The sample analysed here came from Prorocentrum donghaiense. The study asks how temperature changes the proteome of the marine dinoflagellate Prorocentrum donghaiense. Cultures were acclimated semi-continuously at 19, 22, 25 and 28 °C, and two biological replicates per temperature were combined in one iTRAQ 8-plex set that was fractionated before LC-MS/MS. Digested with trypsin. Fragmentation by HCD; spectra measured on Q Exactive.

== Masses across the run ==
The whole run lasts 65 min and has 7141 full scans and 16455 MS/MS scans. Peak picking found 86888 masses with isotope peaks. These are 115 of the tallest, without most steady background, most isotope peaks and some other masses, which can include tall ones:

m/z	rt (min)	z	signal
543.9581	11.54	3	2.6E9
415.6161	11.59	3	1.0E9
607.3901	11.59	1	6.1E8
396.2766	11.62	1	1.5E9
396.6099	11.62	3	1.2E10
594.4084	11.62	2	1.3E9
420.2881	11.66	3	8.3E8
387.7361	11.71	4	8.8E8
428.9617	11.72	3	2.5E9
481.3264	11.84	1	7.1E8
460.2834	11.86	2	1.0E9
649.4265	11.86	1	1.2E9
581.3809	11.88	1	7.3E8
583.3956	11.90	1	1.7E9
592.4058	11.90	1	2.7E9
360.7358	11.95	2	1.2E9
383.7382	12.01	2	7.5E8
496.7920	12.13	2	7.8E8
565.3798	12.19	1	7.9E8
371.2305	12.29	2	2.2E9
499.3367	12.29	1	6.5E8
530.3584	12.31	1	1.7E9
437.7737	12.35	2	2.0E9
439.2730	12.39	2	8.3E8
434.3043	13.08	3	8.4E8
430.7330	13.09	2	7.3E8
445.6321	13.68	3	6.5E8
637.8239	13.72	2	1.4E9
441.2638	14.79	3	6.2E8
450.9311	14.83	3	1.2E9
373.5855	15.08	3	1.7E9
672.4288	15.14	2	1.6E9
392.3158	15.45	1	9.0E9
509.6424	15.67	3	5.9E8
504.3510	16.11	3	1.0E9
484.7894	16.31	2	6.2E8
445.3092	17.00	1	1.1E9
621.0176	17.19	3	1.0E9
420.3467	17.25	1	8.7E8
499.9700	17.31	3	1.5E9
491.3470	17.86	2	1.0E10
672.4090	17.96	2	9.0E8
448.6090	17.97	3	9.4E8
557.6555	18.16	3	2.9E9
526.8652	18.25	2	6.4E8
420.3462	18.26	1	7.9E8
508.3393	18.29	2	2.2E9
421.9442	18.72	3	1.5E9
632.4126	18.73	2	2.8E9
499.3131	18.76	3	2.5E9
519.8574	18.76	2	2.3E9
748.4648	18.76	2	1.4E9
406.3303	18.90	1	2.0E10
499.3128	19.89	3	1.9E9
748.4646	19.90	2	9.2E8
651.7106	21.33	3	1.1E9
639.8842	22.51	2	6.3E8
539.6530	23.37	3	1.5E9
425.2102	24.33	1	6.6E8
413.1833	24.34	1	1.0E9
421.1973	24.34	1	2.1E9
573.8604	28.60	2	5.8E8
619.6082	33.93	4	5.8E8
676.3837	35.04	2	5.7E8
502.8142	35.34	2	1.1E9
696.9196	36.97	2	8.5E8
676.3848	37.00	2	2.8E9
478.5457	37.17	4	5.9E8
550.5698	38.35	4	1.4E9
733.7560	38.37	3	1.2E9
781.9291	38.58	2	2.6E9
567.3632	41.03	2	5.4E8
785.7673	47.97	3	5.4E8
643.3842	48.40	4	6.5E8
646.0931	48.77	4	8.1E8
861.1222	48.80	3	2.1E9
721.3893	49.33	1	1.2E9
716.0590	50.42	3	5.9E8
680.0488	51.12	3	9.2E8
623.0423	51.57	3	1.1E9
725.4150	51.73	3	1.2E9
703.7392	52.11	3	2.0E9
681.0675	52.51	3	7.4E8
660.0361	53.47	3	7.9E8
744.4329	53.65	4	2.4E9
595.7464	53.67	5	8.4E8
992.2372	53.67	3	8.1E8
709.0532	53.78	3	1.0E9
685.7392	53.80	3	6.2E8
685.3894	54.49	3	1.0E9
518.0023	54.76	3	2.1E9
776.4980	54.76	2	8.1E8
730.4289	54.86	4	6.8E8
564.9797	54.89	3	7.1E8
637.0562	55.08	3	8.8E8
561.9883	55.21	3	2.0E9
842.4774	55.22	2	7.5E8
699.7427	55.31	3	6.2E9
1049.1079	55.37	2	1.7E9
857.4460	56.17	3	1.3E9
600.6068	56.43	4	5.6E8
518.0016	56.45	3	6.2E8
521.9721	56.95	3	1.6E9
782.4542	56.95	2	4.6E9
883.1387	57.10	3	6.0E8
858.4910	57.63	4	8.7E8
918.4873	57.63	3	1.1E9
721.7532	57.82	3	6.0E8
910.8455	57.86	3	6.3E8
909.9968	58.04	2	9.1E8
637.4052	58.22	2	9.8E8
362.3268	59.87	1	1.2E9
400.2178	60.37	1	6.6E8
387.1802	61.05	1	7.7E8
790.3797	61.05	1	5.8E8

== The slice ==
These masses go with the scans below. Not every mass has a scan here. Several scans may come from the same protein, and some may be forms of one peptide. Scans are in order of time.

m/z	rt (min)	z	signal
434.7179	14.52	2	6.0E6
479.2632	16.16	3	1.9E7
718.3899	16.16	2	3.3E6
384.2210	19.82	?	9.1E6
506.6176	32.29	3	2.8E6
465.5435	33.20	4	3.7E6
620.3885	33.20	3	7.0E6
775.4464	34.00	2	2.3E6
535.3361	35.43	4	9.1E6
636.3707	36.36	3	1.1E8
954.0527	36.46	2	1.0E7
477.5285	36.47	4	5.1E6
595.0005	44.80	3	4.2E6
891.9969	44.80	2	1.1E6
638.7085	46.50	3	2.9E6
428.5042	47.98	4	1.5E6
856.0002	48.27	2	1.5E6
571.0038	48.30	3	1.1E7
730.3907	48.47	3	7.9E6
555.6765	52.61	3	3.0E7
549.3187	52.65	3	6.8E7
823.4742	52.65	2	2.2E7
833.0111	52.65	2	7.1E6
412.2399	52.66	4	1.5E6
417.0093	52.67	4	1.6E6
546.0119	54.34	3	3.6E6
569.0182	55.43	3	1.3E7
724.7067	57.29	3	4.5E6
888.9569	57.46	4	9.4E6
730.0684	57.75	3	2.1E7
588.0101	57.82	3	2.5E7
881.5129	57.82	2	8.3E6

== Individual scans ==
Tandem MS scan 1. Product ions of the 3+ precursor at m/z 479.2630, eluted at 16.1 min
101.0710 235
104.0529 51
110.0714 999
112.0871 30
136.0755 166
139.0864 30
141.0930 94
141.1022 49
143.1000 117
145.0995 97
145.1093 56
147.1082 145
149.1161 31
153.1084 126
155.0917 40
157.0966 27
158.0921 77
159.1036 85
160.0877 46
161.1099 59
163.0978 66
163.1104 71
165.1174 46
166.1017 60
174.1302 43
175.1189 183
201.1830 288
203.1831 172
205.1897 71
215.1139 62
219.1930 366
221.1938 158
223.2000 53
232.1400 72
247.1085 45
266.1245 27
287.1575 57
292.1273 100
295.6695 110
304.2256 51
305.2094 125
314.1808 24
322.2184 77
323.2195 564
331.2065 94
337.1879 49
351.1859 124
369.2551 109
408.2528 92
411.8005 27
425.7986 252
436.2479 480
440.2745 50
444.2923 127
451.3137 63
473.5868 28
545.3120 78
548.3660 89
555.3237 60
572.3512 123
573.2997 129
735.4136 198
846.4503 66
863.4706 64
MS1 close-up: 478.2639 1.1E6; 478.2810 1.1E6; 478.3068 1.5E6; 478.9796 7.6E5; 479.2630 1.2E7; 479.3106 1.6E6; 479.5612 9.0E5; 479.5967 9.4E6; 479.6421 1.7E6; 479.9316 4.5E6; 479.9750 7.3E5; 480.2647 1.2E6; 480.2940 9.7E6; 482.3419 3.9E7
Sequences that fit: {"(+304.21)-MHQYQIVGR": "99%"}
Annotated peaks:
- imm. H, 110.07
- b1, 436.25
- imm. Q, 101.07
- y6, 735.41
- y1, 175.12
- imm. Y, 136.08
- y4, 444.29
- cleaved tag, 305.21
- b3++, 351.19
- y5, 572.35
- QY internal, 292.13
- y3, 331.21
- a1, 408.25
- a2, 545.31
- y1-NH3, 158.09
- y2, 232.14
- y7-NH3, 846.45
- y7, 863.47
- y2-NH3, 215.11
- y5-NH3, 555.32
- b2++, 287.16
- imm. M, 104.05
- imm. R-NH3, 112.09
- precursor-NH3+++, 473.59
- VG internal, 157.10
- HQ internal, 266.12
- y3-NH3, 314.18

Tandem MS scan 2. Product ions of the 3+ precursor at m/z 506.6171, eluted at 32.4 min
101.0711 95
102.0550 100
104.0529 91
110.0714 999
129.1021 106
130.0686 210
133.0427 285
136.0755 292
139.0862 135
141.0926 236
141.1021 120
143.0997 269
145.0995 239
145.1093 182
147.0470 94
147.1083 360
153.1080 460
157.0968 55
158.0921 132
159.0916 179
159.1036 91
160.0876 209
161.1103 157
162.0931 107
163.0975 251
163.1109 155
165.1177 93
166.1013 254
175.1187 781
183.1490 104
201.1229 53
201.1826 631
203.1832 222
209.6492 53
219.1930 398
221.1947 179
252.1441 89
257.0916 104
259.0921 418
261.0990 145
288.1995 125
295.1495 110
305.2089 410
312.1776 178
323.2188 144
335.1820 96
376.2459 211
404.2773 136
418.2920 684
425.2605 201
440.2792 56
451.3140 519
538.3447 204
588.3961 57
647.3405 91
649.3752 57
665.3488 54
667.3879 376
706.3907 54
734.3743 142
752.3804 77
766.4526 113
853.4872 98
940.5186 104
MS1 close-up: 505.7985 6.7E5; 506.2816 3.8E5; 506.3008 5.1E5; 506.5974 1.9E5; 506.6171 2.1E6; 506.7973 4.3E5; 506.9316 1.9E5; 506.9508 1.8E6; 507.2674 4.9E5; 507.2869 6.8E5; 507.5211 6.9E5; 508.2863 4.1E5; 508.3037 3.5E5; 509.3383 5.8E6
Sequences that fit: {"(+304.21)-IC(+57.02)SSVELIHR": "99%"}
Annotated peaks:
- imm. H, 110.07
- y1, 175.12
- b1, 418.29
- y5, 667.39
- imm. C(cam), 133.04
- y4, 538.34
- y3, 425.26
- y2, 312.18
- b4-H2O, 734.37
- y1-NH3, 158.09
- y6, 766.45
- y2-NH3, 295.15
- y8, 940.52
- imm. E, 102.06
- y7, 853.49
- b3-H2O, 647.34
- y5-H2O, 649.38

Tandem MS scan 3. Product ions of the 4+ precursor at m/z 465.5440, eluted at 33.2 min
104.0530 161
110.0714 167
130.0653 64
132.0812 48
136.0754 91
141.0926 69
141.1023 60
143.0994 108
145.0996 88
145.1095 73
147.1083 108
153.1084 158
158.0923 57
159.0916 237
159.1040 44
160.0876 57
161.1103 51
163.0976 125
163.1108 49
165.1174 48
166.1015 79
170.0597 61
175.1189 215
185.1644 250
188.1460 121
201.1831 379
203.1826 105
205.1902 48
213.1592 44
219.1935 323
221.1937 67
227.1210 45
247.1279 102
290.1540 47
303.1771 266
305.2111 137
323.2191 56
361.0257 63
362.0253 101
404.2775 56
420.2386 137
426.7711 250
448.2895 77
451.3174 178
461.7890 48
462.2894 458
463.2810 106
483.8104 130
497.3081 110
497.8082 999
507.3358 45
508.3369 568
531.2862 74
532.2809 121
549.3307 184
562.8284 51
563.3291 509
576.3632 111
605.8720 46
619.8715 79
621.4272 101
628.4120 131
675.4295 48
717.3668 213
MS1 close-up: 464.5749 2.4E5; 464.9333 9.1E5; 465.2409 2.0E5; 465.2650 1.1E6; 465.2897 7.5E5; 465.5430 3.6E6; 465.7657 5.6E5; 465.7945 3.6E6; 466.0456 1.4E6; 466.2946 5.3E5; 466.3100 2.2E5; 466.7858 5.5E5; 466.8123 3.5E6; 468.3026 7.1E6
Sequences that fit: {"(+304.21)-DK(+304.21)AAMLLGK(+304.21)": "98%"}
Annotated peaks:
- b4++, 497.81
- y2, 508.34
- b5++, 563.33
- b3++, 462.29
- b2++, 426.77
- y1, 451.32
- imm. M, 104.05
- b1, 420.24
- cleaved tag, 305.21
- y3, 621.43
- b6++, 619.87

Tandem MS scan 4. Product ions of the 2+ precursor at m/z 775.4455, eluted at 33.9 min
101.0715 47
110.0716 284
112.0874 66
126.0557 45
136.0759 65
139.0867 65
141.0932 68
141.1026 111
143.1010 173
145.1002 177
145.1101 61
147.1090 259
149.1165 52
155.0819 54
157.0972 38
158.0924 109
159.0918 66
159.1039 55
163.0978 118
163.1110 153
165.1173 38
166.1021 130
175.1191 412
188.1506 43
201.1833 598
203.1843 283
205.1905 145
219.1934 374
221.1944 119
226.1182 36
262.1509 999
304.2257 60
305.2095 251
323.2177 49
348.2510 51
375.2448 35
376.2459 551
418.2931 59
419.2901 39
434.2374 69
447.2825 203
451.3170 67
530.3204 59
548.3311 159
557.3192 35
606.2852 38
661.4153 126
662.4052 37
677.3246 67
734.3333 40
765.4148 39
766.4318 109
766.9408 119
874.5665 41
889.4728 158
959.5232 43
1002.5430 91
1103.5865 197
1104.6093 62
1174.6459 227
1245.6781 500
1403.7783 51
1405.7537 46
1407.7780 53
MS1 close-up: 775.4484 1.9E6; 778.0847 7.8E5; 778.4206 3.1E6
Sequences that fit: {"(+304.21)-AATIIVATGADSR": "90%"}
Annotated peaks:
- y2, 262.15
- b1, 376.25
- y1, 175.12
- cleaved tag, 305.21
- y12, 1174.65
- b2, 447.28
- y11, 1103.59
- b3, 548.33
- y9, 889.47
- b4, 661.42
- precursor-NH3++, 766.94
- precursor-H2O++, 766.43
- y1-NH3, 158.09
- y10, 1002.54
- y7, 677.32
- imm. R-NH3, 112.09
- b3-H2O, 530.32
- a1, 348.25
- a2, 419.29
- y6, 606.29

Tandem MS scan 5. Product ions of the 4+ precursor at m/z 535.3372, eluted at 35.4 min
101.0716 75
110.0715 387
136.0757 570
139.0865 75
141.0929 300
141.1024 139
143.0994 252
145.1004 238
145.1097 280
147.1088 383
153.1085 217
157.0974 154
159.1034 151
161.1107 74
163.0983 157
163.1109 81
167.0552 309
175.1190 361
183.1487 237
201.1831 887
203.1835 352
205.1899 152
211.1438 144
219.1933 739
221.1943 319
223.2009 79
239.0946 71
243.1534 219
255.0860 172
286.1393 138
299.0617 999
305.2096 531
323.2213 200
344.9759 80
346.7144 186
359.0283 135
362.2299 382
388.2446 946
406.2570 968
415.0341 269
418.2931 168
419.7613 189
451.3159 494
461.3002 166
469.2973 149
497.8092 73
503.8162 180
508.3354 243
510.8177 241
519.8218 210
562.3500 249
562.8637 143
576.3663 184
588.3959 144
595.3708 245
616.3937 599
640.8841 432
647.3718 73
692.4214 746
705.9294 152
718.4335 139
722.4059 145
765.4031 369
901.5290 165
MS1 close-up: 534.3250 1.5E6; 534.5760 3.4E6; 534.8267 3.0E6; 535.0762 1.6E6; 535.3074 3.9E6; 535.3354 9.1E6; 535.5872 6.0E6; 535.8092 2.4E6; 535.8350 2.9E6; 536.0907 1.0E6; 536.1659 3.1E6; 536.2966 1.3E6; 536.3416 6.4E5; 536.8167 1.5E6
Sequences that fit: {"(+304.21)-TPILGDLK(+304.21)PSGK(+304.21)": "99%"}
Annotated peaks:
- b1, 406.26
- y4, 692.42
- b3, 616.39
- cleaved tag, 305.21
- y1, 451.32
- y3, 595.37
- y2, 508.34
- y4++, 346.71
- b6, 901.53
- a3, 588.40
- y5++, 562.86
- GDLK(+304.21) internal, 718.43
- LGD internal, 286.14

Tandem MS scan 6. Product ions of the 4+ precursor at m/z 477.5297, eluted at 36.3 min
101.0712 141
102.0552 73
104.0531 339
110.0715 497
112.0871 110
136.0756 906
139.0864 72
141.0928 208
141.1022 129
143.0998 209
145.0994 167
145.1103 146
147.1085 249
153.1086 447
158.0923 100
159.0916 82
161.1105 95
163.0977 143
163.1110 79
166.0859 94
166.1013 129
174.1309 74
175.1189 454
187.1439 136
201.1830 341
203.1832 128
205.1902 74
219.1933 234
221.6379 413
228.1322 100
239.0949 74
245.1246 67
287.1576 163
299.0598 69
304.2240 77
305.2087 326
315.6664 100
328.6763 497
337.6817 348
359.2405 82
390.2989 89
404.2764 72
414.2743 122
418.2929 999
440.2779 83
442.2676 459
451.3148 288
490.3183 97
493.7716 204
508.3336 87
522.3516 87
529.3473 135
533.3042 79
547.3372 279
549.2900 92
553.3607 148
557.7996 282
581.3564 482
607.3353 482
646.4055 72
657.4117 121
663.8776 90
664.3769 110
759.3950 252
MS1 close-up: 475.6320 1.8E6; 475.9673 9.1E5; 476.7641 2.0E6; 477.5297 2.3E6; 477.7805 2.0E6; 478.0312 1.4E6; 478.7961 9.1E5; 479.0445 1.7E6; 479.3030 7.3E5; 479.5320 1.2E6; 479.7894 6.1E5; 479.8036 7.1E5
Sequences that fit: {"(+304.21)-LYIVQARPETVASR": "99%"}
Annotated peaks:
- b1, 418.29
- imm. Y, 136.08
- b2, 581.36
- y11++, 607.34
- y1, 175.12
- y10++, 557.80
- y7, 759.40
- y9++, 493.77
- a2, 553.36
- imm. Q, 101.07
- y12++ isotope, 664.38
- imm. R-NH3, 112.09
- y1-NH3, 158.09
- y10-NH3++, 549.29
- y12++, 663.88
- a1, 390.30
- y5, 533.30
- imm. E, 102.06
- y2-NH3, 245.12

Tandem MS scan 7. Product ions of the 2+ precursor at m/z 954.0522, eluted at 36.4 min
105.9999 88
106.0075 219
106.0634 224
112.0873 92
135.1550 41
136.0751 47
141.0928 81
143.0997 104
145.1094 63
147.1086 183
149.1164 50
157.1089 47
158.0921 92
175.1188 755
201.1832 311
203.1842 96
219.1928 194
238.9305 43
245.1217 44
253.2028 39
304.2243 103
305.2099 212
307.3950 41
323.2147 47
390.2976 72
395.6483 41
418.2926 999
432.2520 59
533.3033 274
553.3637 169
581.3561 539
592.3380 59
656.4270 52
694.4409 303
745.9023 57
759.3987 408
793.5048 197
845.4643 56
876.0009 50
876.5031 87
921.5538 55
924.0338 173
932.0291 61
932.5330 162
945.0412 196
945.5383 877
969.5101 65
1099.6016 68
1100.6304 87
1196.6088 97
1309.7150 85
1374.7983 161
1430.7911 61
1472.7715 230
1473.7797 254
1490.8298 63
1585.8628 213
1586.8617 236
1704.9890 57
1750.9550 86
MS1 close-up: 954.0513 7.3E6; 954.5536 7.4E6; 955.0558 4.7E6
The same neutral mass as scan 6, in a different charge state and at about the same time. The peaks in common include that scan's b1, b2, y1, y5 and y7.
Sequences that fit: {"(+304.21)-LYIVQARPETVASR": "99%"}
Annotated peaks:
- b1, 418.29
- precursor-NH3++, 945.54
- y1, 175.12
- b2, 581.36
- y7, 759.40
- b3, 694.44
- y5, 533.30
- y13-NH3 isotope, 1473.78
- y13-NH3, 1472.77
- cleaved tag, 305.21
- b4, 793.50
- precursor-H2O++, 945.04
- a2, 553.36
- b9, 1374.80
- y11-NH3, 1196.61
- imm. R-NH3, 112.09
- y1-NH3, 158.09
- y12-NH3, 1309.72
- a1, 390.30
- y9-NH3, 969.51
- y4, 432.25
- b5, 921.55
- y1-H2O, 157.11
- imm. Y, 136.08
- y2-NH3, 245.12

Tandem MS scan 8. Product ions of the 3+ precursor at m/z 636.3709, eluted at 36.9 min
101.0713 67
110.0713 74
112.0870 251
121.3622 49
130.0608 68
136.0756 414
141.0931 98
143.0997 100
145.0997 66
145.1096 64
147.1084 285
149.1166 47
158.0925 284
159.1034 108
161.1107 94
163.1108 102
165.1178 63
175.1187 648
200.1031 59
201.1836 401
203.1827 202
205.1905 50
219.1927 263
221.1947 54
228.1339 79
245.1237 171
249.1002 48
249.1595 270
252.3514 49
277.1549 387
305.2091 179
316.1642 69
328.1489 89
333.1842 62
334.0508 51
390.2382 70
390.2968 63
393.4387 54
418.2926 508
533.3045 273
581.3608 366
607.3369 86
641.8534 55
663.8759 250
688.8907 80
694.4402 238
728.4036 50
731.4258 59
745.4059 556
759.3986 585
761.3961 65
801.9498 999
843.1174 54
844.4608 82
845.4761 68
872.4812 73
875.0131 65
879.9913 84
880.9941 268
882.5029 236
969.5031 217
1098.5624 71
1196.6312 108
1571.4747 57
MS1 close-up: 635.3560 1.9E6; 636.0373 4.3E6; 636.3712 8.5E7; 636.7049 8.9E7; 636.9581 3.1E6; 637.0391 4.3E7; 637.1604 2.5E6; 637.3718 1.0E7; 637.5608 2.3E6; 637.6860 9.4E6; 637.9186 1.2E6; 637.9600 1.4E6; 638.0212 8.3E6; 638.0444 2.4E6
Same neutral mass as scan 7, in a different charge state. Shared peaks include scan 7's b1, b2, b3, y1, y5 and y7.
Sequences that fit: {"(+304.21)-LYIVQARPETVASR": "99%"}
Annotated peaks:
- y1, 175.12
- y7, 759.40
- y13++, 745.41
- b1, 418.29
- imm. Y, 136.08
- YI internal, 277.15
- b2, 581.36
- y1-NH3, 158.09
- y5, 533.30
- YI-CO internal, 249.16
- imm. R-NH3, 112.09
- y12++, 663.88
- b3, 694.44
- y9-NH3, 969.50
- cleaved tag, 305.21
- y2-NH3, 245.12
- y11-NH3, 1196.63
- PET internal, 328.15
- y11++, 607.34
- VQ internal, 228.13
- y3-NH3, 316.16
- imm. Q, 101.07
- a1, 390.30
- y3, 333.18
- QA internal, 200.10

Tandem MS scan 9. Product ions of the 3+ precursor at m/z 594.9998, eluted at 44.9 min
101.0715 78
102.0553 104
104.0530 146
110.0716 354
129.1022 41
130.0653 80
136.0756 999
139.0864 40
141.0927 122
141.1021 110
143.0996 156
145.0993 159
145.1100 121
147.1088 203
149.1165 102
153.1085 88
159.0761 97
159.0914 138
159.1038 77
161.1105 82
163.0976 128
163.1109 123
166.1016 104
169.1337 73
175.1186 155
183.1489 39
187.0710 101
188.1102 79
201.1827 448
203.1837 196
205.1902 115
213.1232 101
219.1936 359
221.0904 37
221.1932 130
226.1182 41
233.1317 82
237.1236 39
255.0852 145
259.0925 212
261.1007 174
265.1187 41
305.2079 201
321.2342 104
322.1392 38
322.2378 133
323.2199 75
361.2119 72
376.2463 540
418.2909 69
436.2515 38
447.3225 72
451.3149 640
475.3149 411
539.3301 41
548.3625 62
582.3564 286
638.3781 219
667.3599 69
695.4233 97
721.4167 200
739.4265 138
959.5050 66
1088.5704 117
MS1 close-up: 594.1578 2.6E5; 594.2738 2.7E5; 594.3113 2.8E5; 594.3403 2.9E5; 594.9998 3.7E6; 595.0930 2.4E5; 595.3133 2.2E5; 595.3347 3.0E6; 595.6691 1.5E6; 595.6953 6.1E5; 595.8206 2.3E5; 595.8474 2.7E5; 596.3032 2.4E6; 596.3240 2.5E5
Sequences that fit: {"(+304.21)-AVYTYGELMK(+304.21)": "99%"}
Annotated peaks:
- imm. Y, 136.08
- y1, 451.31
- b1, 376.25
- b2, 475.31
- y2, 582.36
- b3, 638.38
- b4-H2O, 721.42
- imm. M, 104.05
- b4, 739.43
- imm. E, 102.06
- a2, 447.32
- b6, 959.51
- TYG internal, 322.14

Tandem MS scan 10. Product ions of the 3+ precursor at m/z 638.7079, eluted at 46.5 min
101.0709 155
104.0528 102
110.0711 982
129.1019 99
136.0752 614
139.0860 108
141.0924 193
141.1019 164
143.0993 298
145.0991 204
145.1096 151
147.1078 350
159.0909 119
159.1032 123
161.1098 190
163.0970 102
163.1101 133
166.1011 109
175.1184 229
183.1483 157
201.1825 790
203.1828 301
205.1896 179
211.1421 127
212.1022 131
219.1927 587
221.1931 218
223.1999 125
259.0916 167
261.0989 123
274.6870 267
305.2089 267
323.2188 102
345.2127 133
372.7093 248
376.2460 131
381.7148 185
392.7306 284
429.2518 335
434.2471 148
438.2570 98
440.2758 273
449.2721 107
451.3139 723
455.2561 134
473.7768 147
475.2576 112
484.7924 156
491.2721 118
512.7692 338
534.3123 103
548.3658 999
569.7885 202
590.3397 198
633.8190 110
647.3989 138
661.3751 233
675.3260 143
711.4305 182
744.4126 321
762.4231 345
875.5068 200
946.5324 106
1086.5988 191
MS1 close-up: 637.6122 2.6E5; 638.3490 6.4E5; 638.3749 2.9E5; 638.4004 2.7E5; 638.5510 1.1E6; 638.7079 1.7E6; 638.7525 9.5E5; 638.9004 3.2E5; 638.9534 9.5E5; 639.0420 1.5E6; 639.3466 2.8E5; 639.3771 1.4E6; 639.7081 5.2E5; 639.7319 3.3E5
Sequences that fit: {"(+304.21)-EGVATLAASVYPK(+304.21)": "99%"}
Annotated peaks:
- y2, 548.37
- y1, 451.31
- imm. Y, 136.08
- b5, 762.42
- b5-H2O, 744.41
- y2++, 274.69
- cleaved tag, 305.21
- b4, 661.38
- b6, 875.51
- b3, 590.34
- b9-H2O, 1086.60
- y3, 711.43
- b1, 434.25
- b2, 491.27

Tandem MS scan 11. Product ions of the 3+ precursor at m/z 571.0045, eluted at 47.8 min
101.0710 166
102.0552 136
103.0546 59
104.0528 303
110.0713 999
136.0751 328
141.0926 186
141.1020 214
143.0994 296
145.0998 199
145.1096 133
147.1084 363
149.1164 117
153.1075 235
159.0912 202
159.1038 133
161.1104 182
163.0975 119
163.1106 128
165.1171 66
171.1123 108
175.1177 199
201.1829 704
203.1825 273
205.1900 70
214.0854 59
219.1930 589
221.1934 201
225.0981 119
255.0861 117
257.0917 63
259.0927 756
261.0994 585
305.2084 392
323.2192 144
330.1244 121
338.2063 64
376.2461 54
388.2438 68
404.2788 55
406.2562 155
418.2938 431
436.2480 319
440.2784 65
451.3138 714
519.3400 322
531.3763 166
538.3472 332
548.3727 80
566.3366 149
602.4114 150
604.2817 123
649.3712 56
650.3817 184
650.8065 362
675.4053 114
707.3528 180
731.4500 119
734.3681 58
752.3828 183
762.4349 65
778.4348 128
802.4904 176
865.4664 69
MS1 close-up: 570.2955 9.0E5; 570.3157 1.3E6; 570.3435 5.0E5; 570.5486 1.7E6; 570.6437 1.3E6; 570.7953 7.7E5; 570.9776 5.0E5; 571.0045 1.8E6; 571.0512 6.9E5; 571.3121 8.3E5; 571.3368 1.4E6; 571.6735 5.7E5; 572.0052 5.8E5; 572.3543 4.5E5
Sequences that fit: {"(+304.21)-ILAEAFSHSK(+304.21)": "99%"}
Annotated peaks:
- imm. H, 110.07
- y1, 451.31
- b1, 418.29
- cleaved tag, 305.21
- y2, 538.35
- b5, 802.49
- b2, 531.38
- b3, 602.41
- imm. E, 102.06
- b4, 731.45
- y3, 675.41
- y4, 762.43
- y3++, 338.21

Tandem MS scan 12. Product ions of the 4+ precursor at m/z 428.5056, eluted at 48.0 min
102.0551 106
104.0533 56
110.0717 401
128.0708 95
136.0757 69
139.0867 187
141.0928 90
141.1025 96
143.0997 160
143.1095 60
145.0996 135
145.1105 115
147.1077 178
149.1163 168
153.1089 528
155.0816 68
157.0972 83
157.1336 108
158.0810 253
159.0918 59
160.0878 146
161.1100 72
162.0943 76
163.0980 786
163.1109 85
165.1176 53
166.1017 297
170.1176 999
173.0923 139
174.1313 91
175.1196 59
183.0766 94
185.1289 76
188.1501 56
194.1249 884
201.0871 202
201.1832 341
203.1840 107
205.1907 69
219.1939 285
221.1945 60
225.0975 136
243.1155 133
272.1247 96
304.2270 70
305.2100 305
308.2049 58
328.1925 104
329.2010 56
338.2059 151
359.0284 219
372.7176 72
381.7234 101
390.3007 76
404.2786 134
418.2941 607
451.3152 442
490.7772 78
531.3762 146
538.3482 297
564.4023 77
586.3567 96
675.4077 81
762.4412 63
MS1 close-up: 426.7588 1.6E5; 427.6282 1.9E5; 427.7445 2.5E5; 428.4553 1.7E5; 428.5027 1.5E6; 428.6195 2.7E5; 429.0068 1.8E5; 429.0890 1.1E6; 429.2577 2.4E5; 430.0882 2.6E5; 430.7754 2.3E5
The same neutral mass as scan 11, in a different charge state and at about the same time. Recurring here: that scan's b1, b2, y1, y2, y3, y3++ and y4.
Sequences that fit: {"(+304.21)-ILAEAFSHSK(+304.21)": "99%"}
Annotated peaks:
- b1, 418.29
- y1, 451.32
- imm. H, 110.07
- cleaved tag, 305.21
- y2, 538.35
- y3++, 338.21
- b2, 531.38
- imm. E, 102.06
- y4++, 381.72
- AEA internal, 272.12
- y3, 675.41
- y6++, 490.78
- a1, 390.30
- y4-H2O++, 372.72
- y4, 762.44
- y3-H2O++, 329.20

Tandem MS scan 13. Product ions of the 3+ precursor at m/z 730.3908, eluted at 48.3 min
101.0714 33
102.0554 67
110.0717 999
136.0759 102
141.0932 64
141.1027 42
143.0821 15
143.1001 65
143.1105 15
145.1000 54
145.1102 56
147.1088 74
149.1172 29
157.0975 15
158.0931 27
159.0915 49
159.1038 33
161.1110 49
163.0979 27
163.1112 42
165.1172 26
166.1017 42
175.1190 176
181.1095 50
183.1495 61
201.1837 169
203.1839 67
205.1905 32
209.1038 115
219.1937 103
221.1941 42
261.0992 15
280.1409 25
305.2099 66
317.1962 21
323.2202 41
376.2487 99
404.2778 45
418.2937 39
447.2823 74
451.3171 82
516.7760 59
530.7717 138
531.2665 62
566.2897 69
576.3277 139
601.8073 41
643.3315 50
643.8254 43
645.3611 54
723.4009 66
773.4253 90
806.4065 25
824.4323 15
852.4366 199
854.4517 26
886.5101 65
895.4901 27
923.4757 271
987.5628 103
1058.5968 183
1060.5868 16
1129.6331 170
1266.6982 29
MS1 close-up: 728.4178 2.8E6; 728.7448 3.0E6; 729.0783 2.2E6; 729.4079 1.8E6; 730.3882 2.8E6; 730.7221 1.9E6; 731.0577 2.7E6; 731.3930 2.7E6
Sequences that fit: {"(+304.21)-AAEFEAHAATLQNTLAAR": "99%"}
Annotated peaks:
- imm. H, 110.07
- b6, 923.48
- b5, 852.44
- y10, 1058.60
- y1, 175.12
- y11, 1129.63
- b3, 576.33
- b7++, 530.77
- AH internal, 209.10
- y9, 987.56
- b1, 376.25
- y7, 773.43
- b2, 447.28
- b8++, 566.29
- imm. E, 102.06
- b4, 723.40
- cleaved tag, 305.21
- y8, 886.51
- y6, 645.36
- AH-CO internal, 181.11
- b10-H2O++, 643.33
- b9++, 601.81
- imm. Q, 101.07
- y12, 1266.70
- y1-NH3, 158.09
- AHA internal, 280.14
- y3, 317.20
- AA internal, 143.08

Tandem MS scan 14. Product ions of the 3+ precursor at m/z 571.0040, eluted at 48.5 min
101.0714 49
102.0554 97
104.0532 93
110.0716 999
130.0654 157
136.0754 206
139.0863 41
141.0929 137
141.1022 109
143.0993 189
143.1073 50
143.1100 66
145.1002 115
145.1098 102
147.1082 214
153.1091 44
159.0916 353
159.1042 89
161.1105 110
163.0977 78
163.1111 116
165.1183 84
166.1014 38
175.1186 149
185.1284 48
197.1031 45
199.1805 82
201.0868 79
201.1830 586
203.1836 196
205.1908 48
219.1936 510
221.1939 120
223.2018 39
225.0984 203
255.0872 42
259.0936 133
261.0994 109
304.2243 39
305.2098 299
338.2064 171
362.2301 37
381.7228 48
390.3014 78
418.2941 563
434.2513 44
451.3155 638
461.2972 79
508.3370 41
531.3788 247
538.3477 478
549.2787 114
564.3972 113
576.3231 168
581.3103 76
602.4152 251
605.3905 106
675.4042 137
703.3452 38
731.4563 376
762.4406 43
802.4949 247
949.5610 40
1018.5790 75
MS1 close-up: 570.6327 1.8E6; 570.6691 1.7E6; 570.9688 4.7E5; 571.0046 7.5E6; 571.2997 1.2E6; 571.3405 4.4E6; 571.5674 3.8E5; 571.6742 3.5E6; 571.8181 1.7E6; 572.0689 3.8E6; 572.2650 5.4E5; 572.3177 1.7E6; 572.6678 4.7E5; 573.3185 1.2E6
Same precursor as scan 11. Recurring here: scan 11's b3, b4, b5, y1, y2, y3, y3++ and y4.
Sequences that fit: {"(+304.21)-ILAEAFSHSK(+304.21)": "99%"}
Annotated peaks:
- imm. H, 110.07
- y1, 451.32
- b1, 418.29
- y2, 538.35
- b4, 731.46
- cleaved tag, 305.21
- b3, 602.42
- b5, 802.49
- b2, 531.38
- SH internal, 225.10
- y3++, 338.21
- y3, 675.40
- imm. E, 102.06
- AE internal, 201.09
- a1, 390.30
- b7-H2O, 1018.58
- y4++, 381.72
- LA internal, 185.13
- SH-CO internal, 197.10
- y4, 762.44
- b6, 949.56

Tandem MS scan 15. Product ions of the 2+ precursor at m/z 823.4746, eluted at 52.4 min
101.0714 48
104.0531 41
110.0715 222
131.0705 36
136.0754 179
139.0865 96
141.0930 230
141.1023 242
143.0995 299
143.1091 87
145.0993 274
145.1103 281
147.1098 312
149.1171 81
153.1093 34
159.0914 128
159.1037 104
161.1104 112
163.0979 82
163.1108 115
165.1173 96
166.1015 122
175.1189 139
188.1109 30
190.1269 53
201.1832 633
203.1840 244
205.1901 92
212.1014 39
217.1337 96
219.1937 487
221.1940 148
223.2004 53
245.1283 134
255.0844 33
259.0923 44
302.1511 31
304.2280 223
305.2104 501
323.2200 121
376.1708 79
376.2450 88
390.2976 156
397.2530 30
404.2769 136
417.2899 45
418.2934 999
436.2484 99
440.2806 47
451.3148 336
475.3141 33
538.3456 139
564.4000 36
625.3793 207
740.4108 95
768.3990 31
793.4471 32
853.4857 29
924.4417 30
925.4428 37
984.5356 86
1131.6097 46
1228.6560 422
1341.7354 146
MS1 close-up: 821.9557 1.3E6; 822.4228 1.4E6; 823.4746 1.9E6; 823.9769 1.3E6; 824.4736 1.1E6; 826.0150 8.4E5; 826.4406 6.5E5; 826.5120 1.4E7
Sequences that fit: {"(+304.21)-LPFMIDSSK(+304.21)": "99%"}
Annotated peaks:
- b1, 418.29
- cleaved tag, 305.21
- y8, 1228.66
- y1, 451.31
- y3, 625.38
- a1, 390.30
- y2, 538.35
- y4, 740.41
- y6, 984.54
- y7, 1131.61
- imm. M, 104.05
- b4, 793.45
- y5, 853.49

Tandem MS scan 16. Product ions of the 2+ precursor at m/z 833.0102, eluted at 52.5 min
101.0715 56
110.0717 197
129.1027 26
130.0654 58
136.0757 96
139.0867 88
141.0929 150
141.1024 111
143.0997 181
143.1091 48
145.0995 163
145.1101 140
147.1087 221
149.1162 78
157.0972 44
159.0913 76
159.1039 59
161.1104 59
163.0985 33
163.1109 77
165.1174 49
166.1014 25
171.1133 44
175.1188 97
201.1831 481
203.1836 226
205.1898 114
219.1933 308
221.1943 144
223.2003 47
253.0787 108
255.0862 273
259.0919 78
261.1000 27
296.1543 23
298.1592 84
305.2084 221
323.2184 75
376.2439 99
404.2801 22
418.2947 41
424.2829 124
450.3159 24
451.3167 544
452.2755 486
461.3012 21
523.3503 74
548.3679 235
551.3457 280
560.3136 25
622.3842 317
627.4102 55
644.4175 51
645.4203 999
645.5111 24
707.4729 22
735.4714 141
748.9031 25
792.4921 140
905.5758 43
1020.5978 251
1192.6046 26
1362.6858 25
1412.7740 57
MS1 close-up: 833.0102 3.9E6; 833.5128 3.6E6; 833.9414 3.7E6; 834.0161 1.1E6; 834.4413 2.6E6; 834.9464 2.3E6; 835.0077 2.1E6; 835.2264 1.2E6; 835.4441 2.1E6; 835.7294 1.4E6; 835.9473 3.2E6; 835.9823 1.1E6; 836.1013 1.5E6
Sequences that fit: {"(+304.21)-FVALGIDPPK(+304.21)": "99%"}
Annotated peaks:
- y3, 645.42
- y1, 451.32
- b1, 452.28
- b3, 622.38
- b2, 551.35
- b7, 1020.60
- y2, 548.37
- cleaved tag, 305.21
- b4, 735.47
- b5, 792.49
- a1, 424.28
- a2, 523.35
- y3-H2O, 627.41
- VA internal, 171.11
- b6, 905.58
- a4, 707.47

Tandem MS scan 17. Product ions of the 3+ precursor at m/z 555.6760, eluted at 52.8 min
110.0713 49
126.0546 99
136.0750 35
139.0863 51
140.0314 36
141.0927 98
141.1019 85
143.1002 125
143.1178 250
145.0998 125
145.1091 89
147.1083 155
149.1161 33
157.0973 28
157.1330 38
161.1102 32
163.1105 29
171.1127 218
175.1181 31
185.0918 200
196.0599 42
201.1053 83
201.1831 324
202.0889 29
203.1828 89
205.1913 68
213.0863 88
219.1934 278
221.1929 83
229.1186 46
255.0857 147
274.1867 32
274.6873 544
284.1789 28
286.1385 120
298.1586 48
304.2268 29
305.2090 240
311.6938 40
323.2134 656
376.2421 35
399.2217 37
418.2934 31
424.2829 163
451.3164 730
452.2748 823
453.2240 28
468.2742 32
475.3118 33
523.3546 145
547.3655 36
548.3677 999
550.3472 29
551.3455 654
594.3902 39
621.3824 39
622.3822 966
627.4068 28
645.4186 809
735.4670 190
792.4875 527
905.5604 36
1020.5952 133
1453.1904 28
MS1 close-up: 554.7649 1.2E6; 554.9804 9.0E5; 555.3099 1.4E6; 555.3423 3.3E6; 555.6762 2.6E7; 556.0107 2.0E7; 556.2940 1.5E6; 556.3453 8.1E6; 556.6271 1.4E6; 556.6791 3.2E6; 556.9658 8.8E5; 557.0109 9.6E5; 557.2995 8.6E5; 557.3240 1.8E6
The same neutral mass as scan 16, at another charge and at about the same time. Shared peaks include scan 16's b2, b3, b4, b5, b7, y1, y2 and y3.
Sequences that fit: {"(+304.21)-FVALGIDPPK(+304.21)": "99%"}
Annotated peaks:
- y2, 548.37
- b3, 622.38
- b1, 452.27
- y3, 645.42
- y1, 451.32
- y3++, 323.21
- b2, 551.35
- y2++, 274.69
- b5, 792.49
- VA-CO internal, 143.12
- cleaved tag, 305.21
- VA internal, 171.11
- DP-CO internal, 185.09
- b4, 735.47
- a1, 424.28
- a2, 523.35
- b7, 1020.60
- GID internal, 286.14
- DP internal, 213.09
- ID internal, 229.12
- a3, 594.39
- LGID internal, 399.22
- y3-H2O, 627.41

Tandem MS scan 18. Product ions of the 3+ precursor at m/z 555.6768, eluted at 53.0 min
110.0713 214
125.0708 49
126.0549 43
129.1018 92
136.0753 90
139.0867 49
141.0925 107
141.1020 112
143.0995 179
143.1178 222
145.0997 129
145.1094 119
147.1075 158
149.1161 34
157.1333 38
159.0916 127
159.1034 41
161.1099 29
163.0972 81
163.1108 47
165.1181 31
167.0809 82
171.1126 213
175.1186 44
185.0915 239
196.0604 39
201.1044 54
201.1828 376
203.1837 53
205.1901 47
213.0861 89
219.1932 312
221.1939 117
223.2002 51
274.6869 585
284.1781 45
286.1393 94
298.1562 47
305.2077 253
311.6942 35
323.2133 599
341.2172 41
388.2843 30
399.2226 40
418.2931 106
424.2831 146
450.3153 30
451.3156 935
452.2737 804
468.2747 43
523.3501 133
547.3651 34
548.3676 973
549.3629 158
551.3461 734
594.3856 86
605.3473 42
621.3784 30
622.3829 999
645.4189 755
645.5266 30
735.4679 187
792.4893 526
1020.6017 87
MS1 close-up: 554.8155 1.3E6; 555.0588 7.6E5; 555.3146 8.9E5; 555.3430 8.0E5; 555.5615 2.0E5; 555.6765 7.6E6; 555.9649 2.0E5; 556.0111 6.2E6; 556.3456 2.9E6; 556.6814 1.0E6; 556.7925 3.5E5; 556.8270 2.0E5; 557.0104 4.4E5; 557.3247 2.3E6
The same precursor as scan 17 and at about the same time. Shared peaks include scan 17's b4, b5, b7, y1, y2, y2++, y3 and y3++.
Sequences that fit: {"(+304.21)-FVALGIDPPK(+304.21)": "99%"}
Annotated peaks:
- b3, 622.38
- y2, 548.37
- y1, 451.32
- b1, 452.27
- y3, 645.42
- b2, 551.35
- y3++, 323.21
- y2++, 274.69
- b5, 792.49
- DP-CO internal, 185.09
- VA-CO internal, 143.12
- VA internal, 171.11
- b4, 735.47
- a1, 424.28
- a2, 523.35
- GID internal, 286.14
- DP internal, 213.09
- b7, 1020.60
- a3, 594.39
- VALG internal, 341.22
- LGID internal, 399.22

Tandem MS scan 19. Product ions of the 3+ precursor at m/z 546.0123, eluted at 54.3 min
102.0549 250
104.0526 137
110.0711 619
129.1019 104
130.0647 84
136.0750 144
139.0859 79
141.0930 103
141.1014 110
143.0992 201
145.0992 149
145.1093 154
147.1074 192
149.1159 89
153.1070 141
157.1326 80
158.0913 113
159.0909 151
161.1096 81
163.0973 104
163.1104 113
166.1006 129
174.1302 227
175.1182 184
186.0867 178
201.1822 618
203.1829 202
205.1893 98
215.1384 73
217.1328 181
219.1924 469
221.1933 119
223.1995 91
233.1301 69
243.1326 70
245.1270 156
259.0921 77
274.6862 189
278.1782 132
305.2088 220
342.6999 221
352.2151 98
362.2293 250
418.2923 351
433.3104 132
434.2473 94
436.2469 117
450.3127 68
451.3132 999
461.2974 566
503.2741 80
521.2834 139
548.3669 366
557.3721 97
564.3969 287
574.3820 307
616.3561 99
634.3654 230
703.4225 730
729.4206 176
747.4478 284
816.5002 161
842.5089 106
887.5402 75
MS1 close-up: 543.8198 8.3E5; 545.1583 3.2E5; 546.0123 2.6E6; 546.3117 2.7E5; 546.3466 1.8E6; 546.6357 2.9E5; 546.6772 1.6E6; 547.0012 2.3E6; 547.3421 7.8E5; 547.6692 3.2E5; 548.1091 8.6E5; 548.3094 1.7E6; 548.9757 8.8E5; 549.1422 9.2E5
Sequences that fit: {"(+304.21)-GVIELANALK(+304.21)": "99%"}
Annotated peaks:
- y1, 451.31
- b4, 703.42
- b2, 461.30
- b3, 574.38
- y2, 564.40
- b1, 362.23
- imm. E, 102.05
- cleaved tag, 305.21
- b5, 816.50
- b6, 887.54

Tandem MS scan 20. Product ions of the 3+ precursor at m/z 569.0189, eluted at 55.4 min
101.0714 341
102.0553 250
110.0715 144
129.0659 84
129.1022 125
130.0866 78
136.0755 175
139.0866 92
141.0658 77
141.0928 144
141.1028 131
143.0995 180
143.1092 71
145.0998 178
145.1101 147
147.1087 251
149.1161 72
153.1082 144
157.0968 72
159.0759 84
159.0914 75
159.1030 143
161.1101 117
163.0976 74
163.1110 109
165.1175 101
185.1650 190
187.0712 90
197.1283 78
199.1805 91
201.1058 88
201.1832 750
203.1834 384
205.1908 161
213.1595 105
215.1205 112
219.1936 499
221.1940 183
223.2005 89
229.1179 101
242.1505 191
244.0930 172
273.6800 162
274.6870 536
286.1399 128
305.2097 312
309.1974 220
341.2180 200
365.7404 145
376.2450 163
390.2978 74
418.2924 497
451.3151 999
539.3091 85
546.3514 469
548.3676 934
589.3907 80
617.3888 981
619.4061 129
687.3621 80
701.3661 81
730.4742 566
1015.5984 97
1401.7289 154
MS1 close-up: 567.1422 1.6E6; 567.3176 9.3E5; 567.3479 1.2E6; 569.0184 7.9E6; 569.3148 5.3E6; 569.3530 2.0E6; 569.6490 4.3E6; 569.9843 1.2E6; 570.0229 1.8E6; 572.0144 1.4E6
Sequences that fit: {"(+304.21)-LQALLDGAAPK(+304.21)": "99%"}
Annotated peaks:
- y1, 451.32
- b3, 617.39
- y2, 548.37
- b4, 730.47
- y2++, 274.69
- b1, 418.29
- b2, 546.35
- imm. Q, 101.07
- cleaved tag, 305.21
- DGA internal, 244.09
- y3, 619.41
- LDG internal, 286.14
- b7, 1015.60
- a3, 589.39
- a1, 390.30

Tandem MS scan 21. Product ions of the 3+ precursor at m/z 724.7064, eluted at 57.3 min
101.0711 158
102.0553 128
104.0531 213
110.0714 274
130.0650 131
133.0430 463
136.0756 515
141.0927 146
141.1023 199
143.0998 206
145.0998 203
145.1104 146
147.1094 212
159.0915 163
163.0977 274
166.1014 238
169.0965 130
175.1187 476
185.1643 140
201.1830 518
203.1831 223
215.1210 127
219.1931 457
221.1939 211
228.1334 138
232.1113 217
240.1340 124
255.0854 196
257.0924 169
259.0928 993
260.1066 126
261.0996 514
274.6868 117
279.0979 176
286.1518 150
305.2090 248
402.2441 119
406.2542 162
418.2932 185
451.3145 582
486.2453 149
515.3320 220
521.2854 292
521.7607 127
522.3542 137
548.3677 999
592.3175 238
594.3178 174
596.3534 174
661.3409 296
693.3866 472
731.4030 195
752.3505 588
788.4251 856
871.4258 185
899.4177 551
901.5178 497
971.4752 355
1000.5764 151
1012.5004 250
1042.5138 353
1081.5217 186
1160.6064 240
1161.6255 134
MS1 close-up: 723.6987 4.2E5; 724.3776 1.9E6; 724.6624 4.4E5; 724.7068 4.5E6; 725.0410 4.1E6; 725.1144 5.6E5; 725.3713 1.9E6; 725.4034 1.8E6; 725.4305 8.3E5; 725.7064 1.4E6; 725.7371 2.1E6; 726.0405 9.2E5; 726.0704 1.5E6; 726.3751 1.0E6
Sequences that fit: {"(+304.21)-TDAC(+57.02)FIC(+57.02)VIGSELVQR": "99%"}
Annotated peaks:
- y7, 788.43
- b4, 752.35
- b5, 899.42
- y8, 901.52
- y1, 175.12
- imm. C(cam), 133.04
- b2, 521.29
- b6, 1012.50
- cleaved tag, 305.21
- y10, 1160.61
- b3, 592.32
- y4, 515.33
- y6, 731.40
- a5, 871.43
- b1, 406.25
- imm. Q, 101.07
- y9, 1000.58
- y2-NH3, 286.15
- imm. E, 102.06
- y3, 402.24

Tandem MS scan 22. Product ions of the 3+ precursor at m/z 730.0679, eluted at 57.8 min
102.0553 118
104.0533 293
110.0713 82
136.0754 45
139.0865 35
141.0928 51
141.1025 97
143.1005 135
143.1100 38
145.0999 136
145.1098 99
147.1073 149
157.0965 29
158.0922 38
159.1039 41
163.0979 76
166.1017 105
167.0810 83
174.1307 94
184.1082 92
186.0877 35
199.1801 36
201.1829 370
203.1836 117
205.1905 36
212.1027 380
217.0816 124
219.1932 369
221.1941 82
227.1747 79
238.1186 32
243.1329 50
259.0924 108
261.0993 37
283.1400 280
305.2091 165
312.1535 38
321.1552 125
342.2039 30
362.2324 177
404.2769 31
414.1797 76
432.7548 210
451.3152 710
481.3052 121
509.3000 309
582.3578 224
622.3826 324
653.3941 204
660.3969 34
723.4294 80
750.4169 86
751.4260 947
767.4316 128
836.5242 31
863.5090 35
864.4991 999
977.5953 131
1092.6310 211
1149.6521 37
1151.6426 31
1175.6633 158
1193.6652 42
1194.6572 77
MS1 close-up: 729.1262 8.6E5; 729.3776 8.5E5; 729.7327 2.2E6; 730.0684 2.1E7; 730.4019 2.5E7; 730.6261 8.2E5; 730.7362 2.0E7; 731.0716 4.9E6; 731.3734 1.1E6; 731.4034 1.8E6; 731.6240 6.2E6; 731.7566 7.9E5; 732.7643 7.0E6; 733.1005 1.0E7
Sequences that fit: {"(+304.21)-GFLELLDTMPNAMK(+304.21)": "99%"}
Annotated peaks:
- b5, 864.50
- b4, 751.43
- y1, 451.32
- PN internal, 212.10
- b3, 622.38
- b2, 509.30
- imm. M, 104.05
- PNA internal, 283.14
- y2, 582.36
- b7, 1092.63
- y3, 653.39
- b1, 362.23
- cleaved tag, 305.21
- b8-H2O, 1175.66
- b6, 977.60
- y4, 767.43
- DT internal, 217.08
- a2, 481.31
- imm. E, 102.06
- PN-CO internal, 184.11
- y4-NH3, 750.42
- a4, 723.43
- LL internal, 227.17
- MPNA internal, 414.18
- LE internal, 243.13
- b8, 1193.67
- NA-CO internal, 158.09
- LL-CO internal, 199.18
- NA internal, 186.09

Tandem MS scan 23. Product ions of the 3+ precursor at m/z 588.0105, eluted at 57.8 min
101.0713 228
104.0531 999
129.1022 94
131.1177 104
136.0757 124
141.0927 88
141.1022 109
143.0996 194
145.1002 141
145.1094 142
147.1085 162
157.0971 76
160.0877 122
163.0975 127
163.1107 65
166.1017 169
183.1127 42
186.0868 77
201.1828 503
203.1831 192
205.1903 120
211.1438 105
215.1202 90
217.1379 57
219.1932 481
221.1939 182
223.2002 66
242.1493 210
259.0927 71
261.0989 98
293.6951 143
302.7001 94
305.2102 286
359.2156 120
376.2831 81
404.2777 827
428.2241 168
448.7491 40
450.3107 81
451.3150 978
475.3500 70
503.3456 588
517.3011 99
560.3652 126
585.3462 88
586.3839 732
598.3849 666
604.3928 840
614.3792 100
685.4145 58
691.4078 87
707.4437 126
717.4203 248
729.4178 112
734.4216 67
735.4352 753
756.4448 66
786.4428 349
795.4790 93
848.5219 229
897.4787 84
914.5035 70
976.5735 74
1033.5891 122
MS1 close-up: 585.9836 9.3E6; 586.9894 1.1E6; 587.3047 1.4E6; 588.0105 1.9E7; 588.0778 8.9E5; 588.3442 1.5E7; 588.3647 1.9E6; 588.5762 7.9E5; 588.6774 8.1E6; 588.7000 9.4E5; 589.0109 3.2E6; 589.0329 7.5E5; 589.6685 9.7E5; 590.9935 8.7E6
Sequences that fit: {"(+304.21)-VVTMLQGMFK(+304.21)": "99%"}
Annotated peaks:
- imm. M, 104.05
- y1, 451.32
- b3, 604.39
- b1, 404.28
- b4, 735.44
- b3-H2O, 586.38
- y2, 598.38
- b2, 503.35
- y4, 786.44
- cleaved tag, 305.21
- b4-H2O, 717.42
- b5, 848.52
- imm. Q, 101.07
- LQ internal, 242.15
- b7, 1033.59
- y3, 729.42
- y5-NH3, 897.48
- a1, 376.28
- QG internal, 186.09
- b6, 976.57
- y5, 914.50
- a2, 475.35

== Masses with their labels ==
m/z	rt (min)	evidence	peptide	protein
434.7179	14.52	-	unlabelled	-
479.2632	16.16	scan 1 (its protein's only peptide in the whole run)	(+304.21)-MHQYQIVGR	Large ribosomal subunit protein eL20 domain-containing protein (A0ABN9TCB2) (rests on one peptide)
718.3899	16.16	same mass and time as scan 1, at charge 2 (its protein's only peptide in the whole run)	(+304.21)-MHQYQIVGR	Large ribosomal subunit protein eL20 domain-containing protein (A0ABN9TCB2) (rests on one peptide)
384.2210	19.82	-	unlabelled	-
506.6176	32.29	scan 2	(+304.21)-IC(+57.02)SSVELIHR	Thioredoxin domain-containing protein (A0ABN9VJM3)
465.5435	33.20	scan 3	(+304.21)-DK(+304.21)AAMLLGK(+304.21)	ABC transporter domain-containing protein (A0ABN9UY35)
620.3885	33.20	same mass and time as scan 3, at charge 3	(+304.21)-DK(+304.21)AAMLLGK(+304.21)	ABC transporter domain-containing protein (A0ABN9UY35)
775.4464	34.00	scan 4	(+304.21)-AATIIVATGADSR	Thioredoxin domain-containing protein (A0ABN9VJM3)
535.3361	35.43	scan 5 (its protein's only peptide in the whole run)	(+304.21)-TPILGDLK(+304.21)PSGK(+304.21)	dihydroxy-acid dehydratase (A0ABN9XSH3) (rests on one peptide)
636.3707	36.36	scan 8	(+304.21)-LYIVQARPETVASR	a variant or close relative of pyruvate, water dikinase (A0ABN9S5X5)
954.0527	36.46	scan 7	(+304.21)-LYIVQARPETVASR	a variant or close relative of pyruvate, water dikinase (A0ABN9S5X5)
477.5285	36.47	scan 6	(+304.21)-LYIVQARPETVASR	a variant or close relative of pyruvate, water dikinase (A0ABN9S5X5)
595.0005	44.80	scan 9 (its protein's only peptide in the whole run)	(+304.21)-AVYTYGELMK(+304.21)	Uncharacterized protein (A0ABN9VM63) (rests on one peptide)
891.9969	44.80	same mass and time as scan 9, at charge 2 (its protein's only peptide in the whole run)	(+304.21)-AVYTYGELMK(+304.21)	Uncharacterized protein (A0ABN9VM63) (rests on one peptide)
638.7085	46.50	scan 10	(+304.21)-EGVATLAASVYPK(+304.21)	pyruvate, water dikinase (A0ABN9S5X5)
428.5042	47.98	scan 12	(+304.21)-ILAEAFSHSK(+304.21)	PRP1 splicing factor N-terminal domain-containing protein (A0ABN9SMP7)
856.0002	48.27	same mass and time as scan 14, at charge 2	(+304.21)-ILAEAFSHSK(+304.21)	PRP1 splicing factor N-terminal domain-containing protein (A0ABN9SMP7)
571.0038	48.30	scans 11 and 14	(+304.21)-ILAEAFSHSK(+304.21)	PRP1 splicing factor N-terminal domain-containing protein (A0ABN9SMP7)
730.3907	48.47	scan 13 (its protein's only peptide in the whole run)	(+304.21)-AAEFEAHAATLQNTLAAR	Uncharacterized protein (A0ABN9PGU0) (rests on one peptide)
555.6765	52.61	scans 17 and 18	(+304.21)-FVALGIDPPK(+304.21)	AAA+ ATPase domain-containing protein (A0ABN9TWX9)
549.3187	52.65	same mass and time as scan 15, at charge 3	(+304.21)-LPFMIDSSK(+304.21)	methionine synthase (A0ABN9V5N9)
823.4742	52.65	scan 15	(+304.21)-LPFMIDSSK(+304.21)	methionine synthase (A0ABN9V5N9)
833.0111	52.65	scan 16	(+304.21)-FVALGIDPPK(+304.21)	AAA+ ATPase domain-containing protein (A0ABN9TWX9)
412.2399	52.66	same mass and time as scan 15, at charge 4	(+304.21)-LPFMIDSSK(+304.21)	methionine synthase (A0ABN9V5N9)
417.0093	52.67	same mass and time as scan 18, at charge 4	(+304.21)-FVALGIDPPK(+304.21)	AAA+ ATPase domain-containing protein (A0ABN9TWX9)
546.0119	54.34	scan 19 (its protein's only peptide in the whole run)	(+304.21)-GVIELANALK(+304.21)	Uncharacterized protein (A0ABN9VX56) (rests on one peptide)
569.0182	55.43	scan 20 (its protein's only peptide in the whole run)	(+304.21)-LQALLDGAAPK(+304.21)	Kinesin-like protein (A0ABN9R5T4) (rests on one peptide)
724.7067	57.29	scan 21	(+304.21)-TDAC(+57.02)FIC(+57.02)VIGSELVQR	AAA+ ATPase domain-containing protein (A0ABN9TWX9)
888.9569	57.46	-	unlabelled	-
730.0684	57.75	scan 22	(+304.21)-GFLELLDTMPNAMK(+304.21)	a variant or close relative of ABC transporter domain-containing protein (A0ABN9UY35)
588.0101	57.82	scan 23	(+304.21)-VVTMLQGMFK(+304.21)	Uncharacterized protein (A0ABN9TV18)
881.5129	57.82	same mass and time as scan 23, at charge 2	(+304.21)-VVTMLQGMFK(+304.21)	Uncharacterized protein (A0ABN9TV18)

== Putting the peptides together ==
- Scans 2 and 4: 2 peptides of Thioredoxin domain-containing protein (PCOR1329_LOCUS58337, A0ABN9VJM3, Prorocentrum cordatum). These scans cover residues 360-372 and 424-433 of its 628 residues.
- Scans 3 and 22: 2 peptides of ABC transporter domain-containing protein (PCOR1329_LOCUS52773, A0ABN9UY35, Prorocentrum cordatum) or of its close relatives.
- Scans 6, 7, 8 and 10: 2 peptides of pyruvate, water dikinase (PCOR1329_LOCUS26242, A0ABN9S5X5, Prorocentrum cordatum) or of its close relatives.
- Scans 16, 17, 18 and 21: 2 peptides of AAA+ ATPase domain-containing protein (PCOR1329_LOCUS42811, A0ABN9TWX9, Prorocentrum cordatum). These scans cover residues 261-270 and 293-308 of its 493 residues.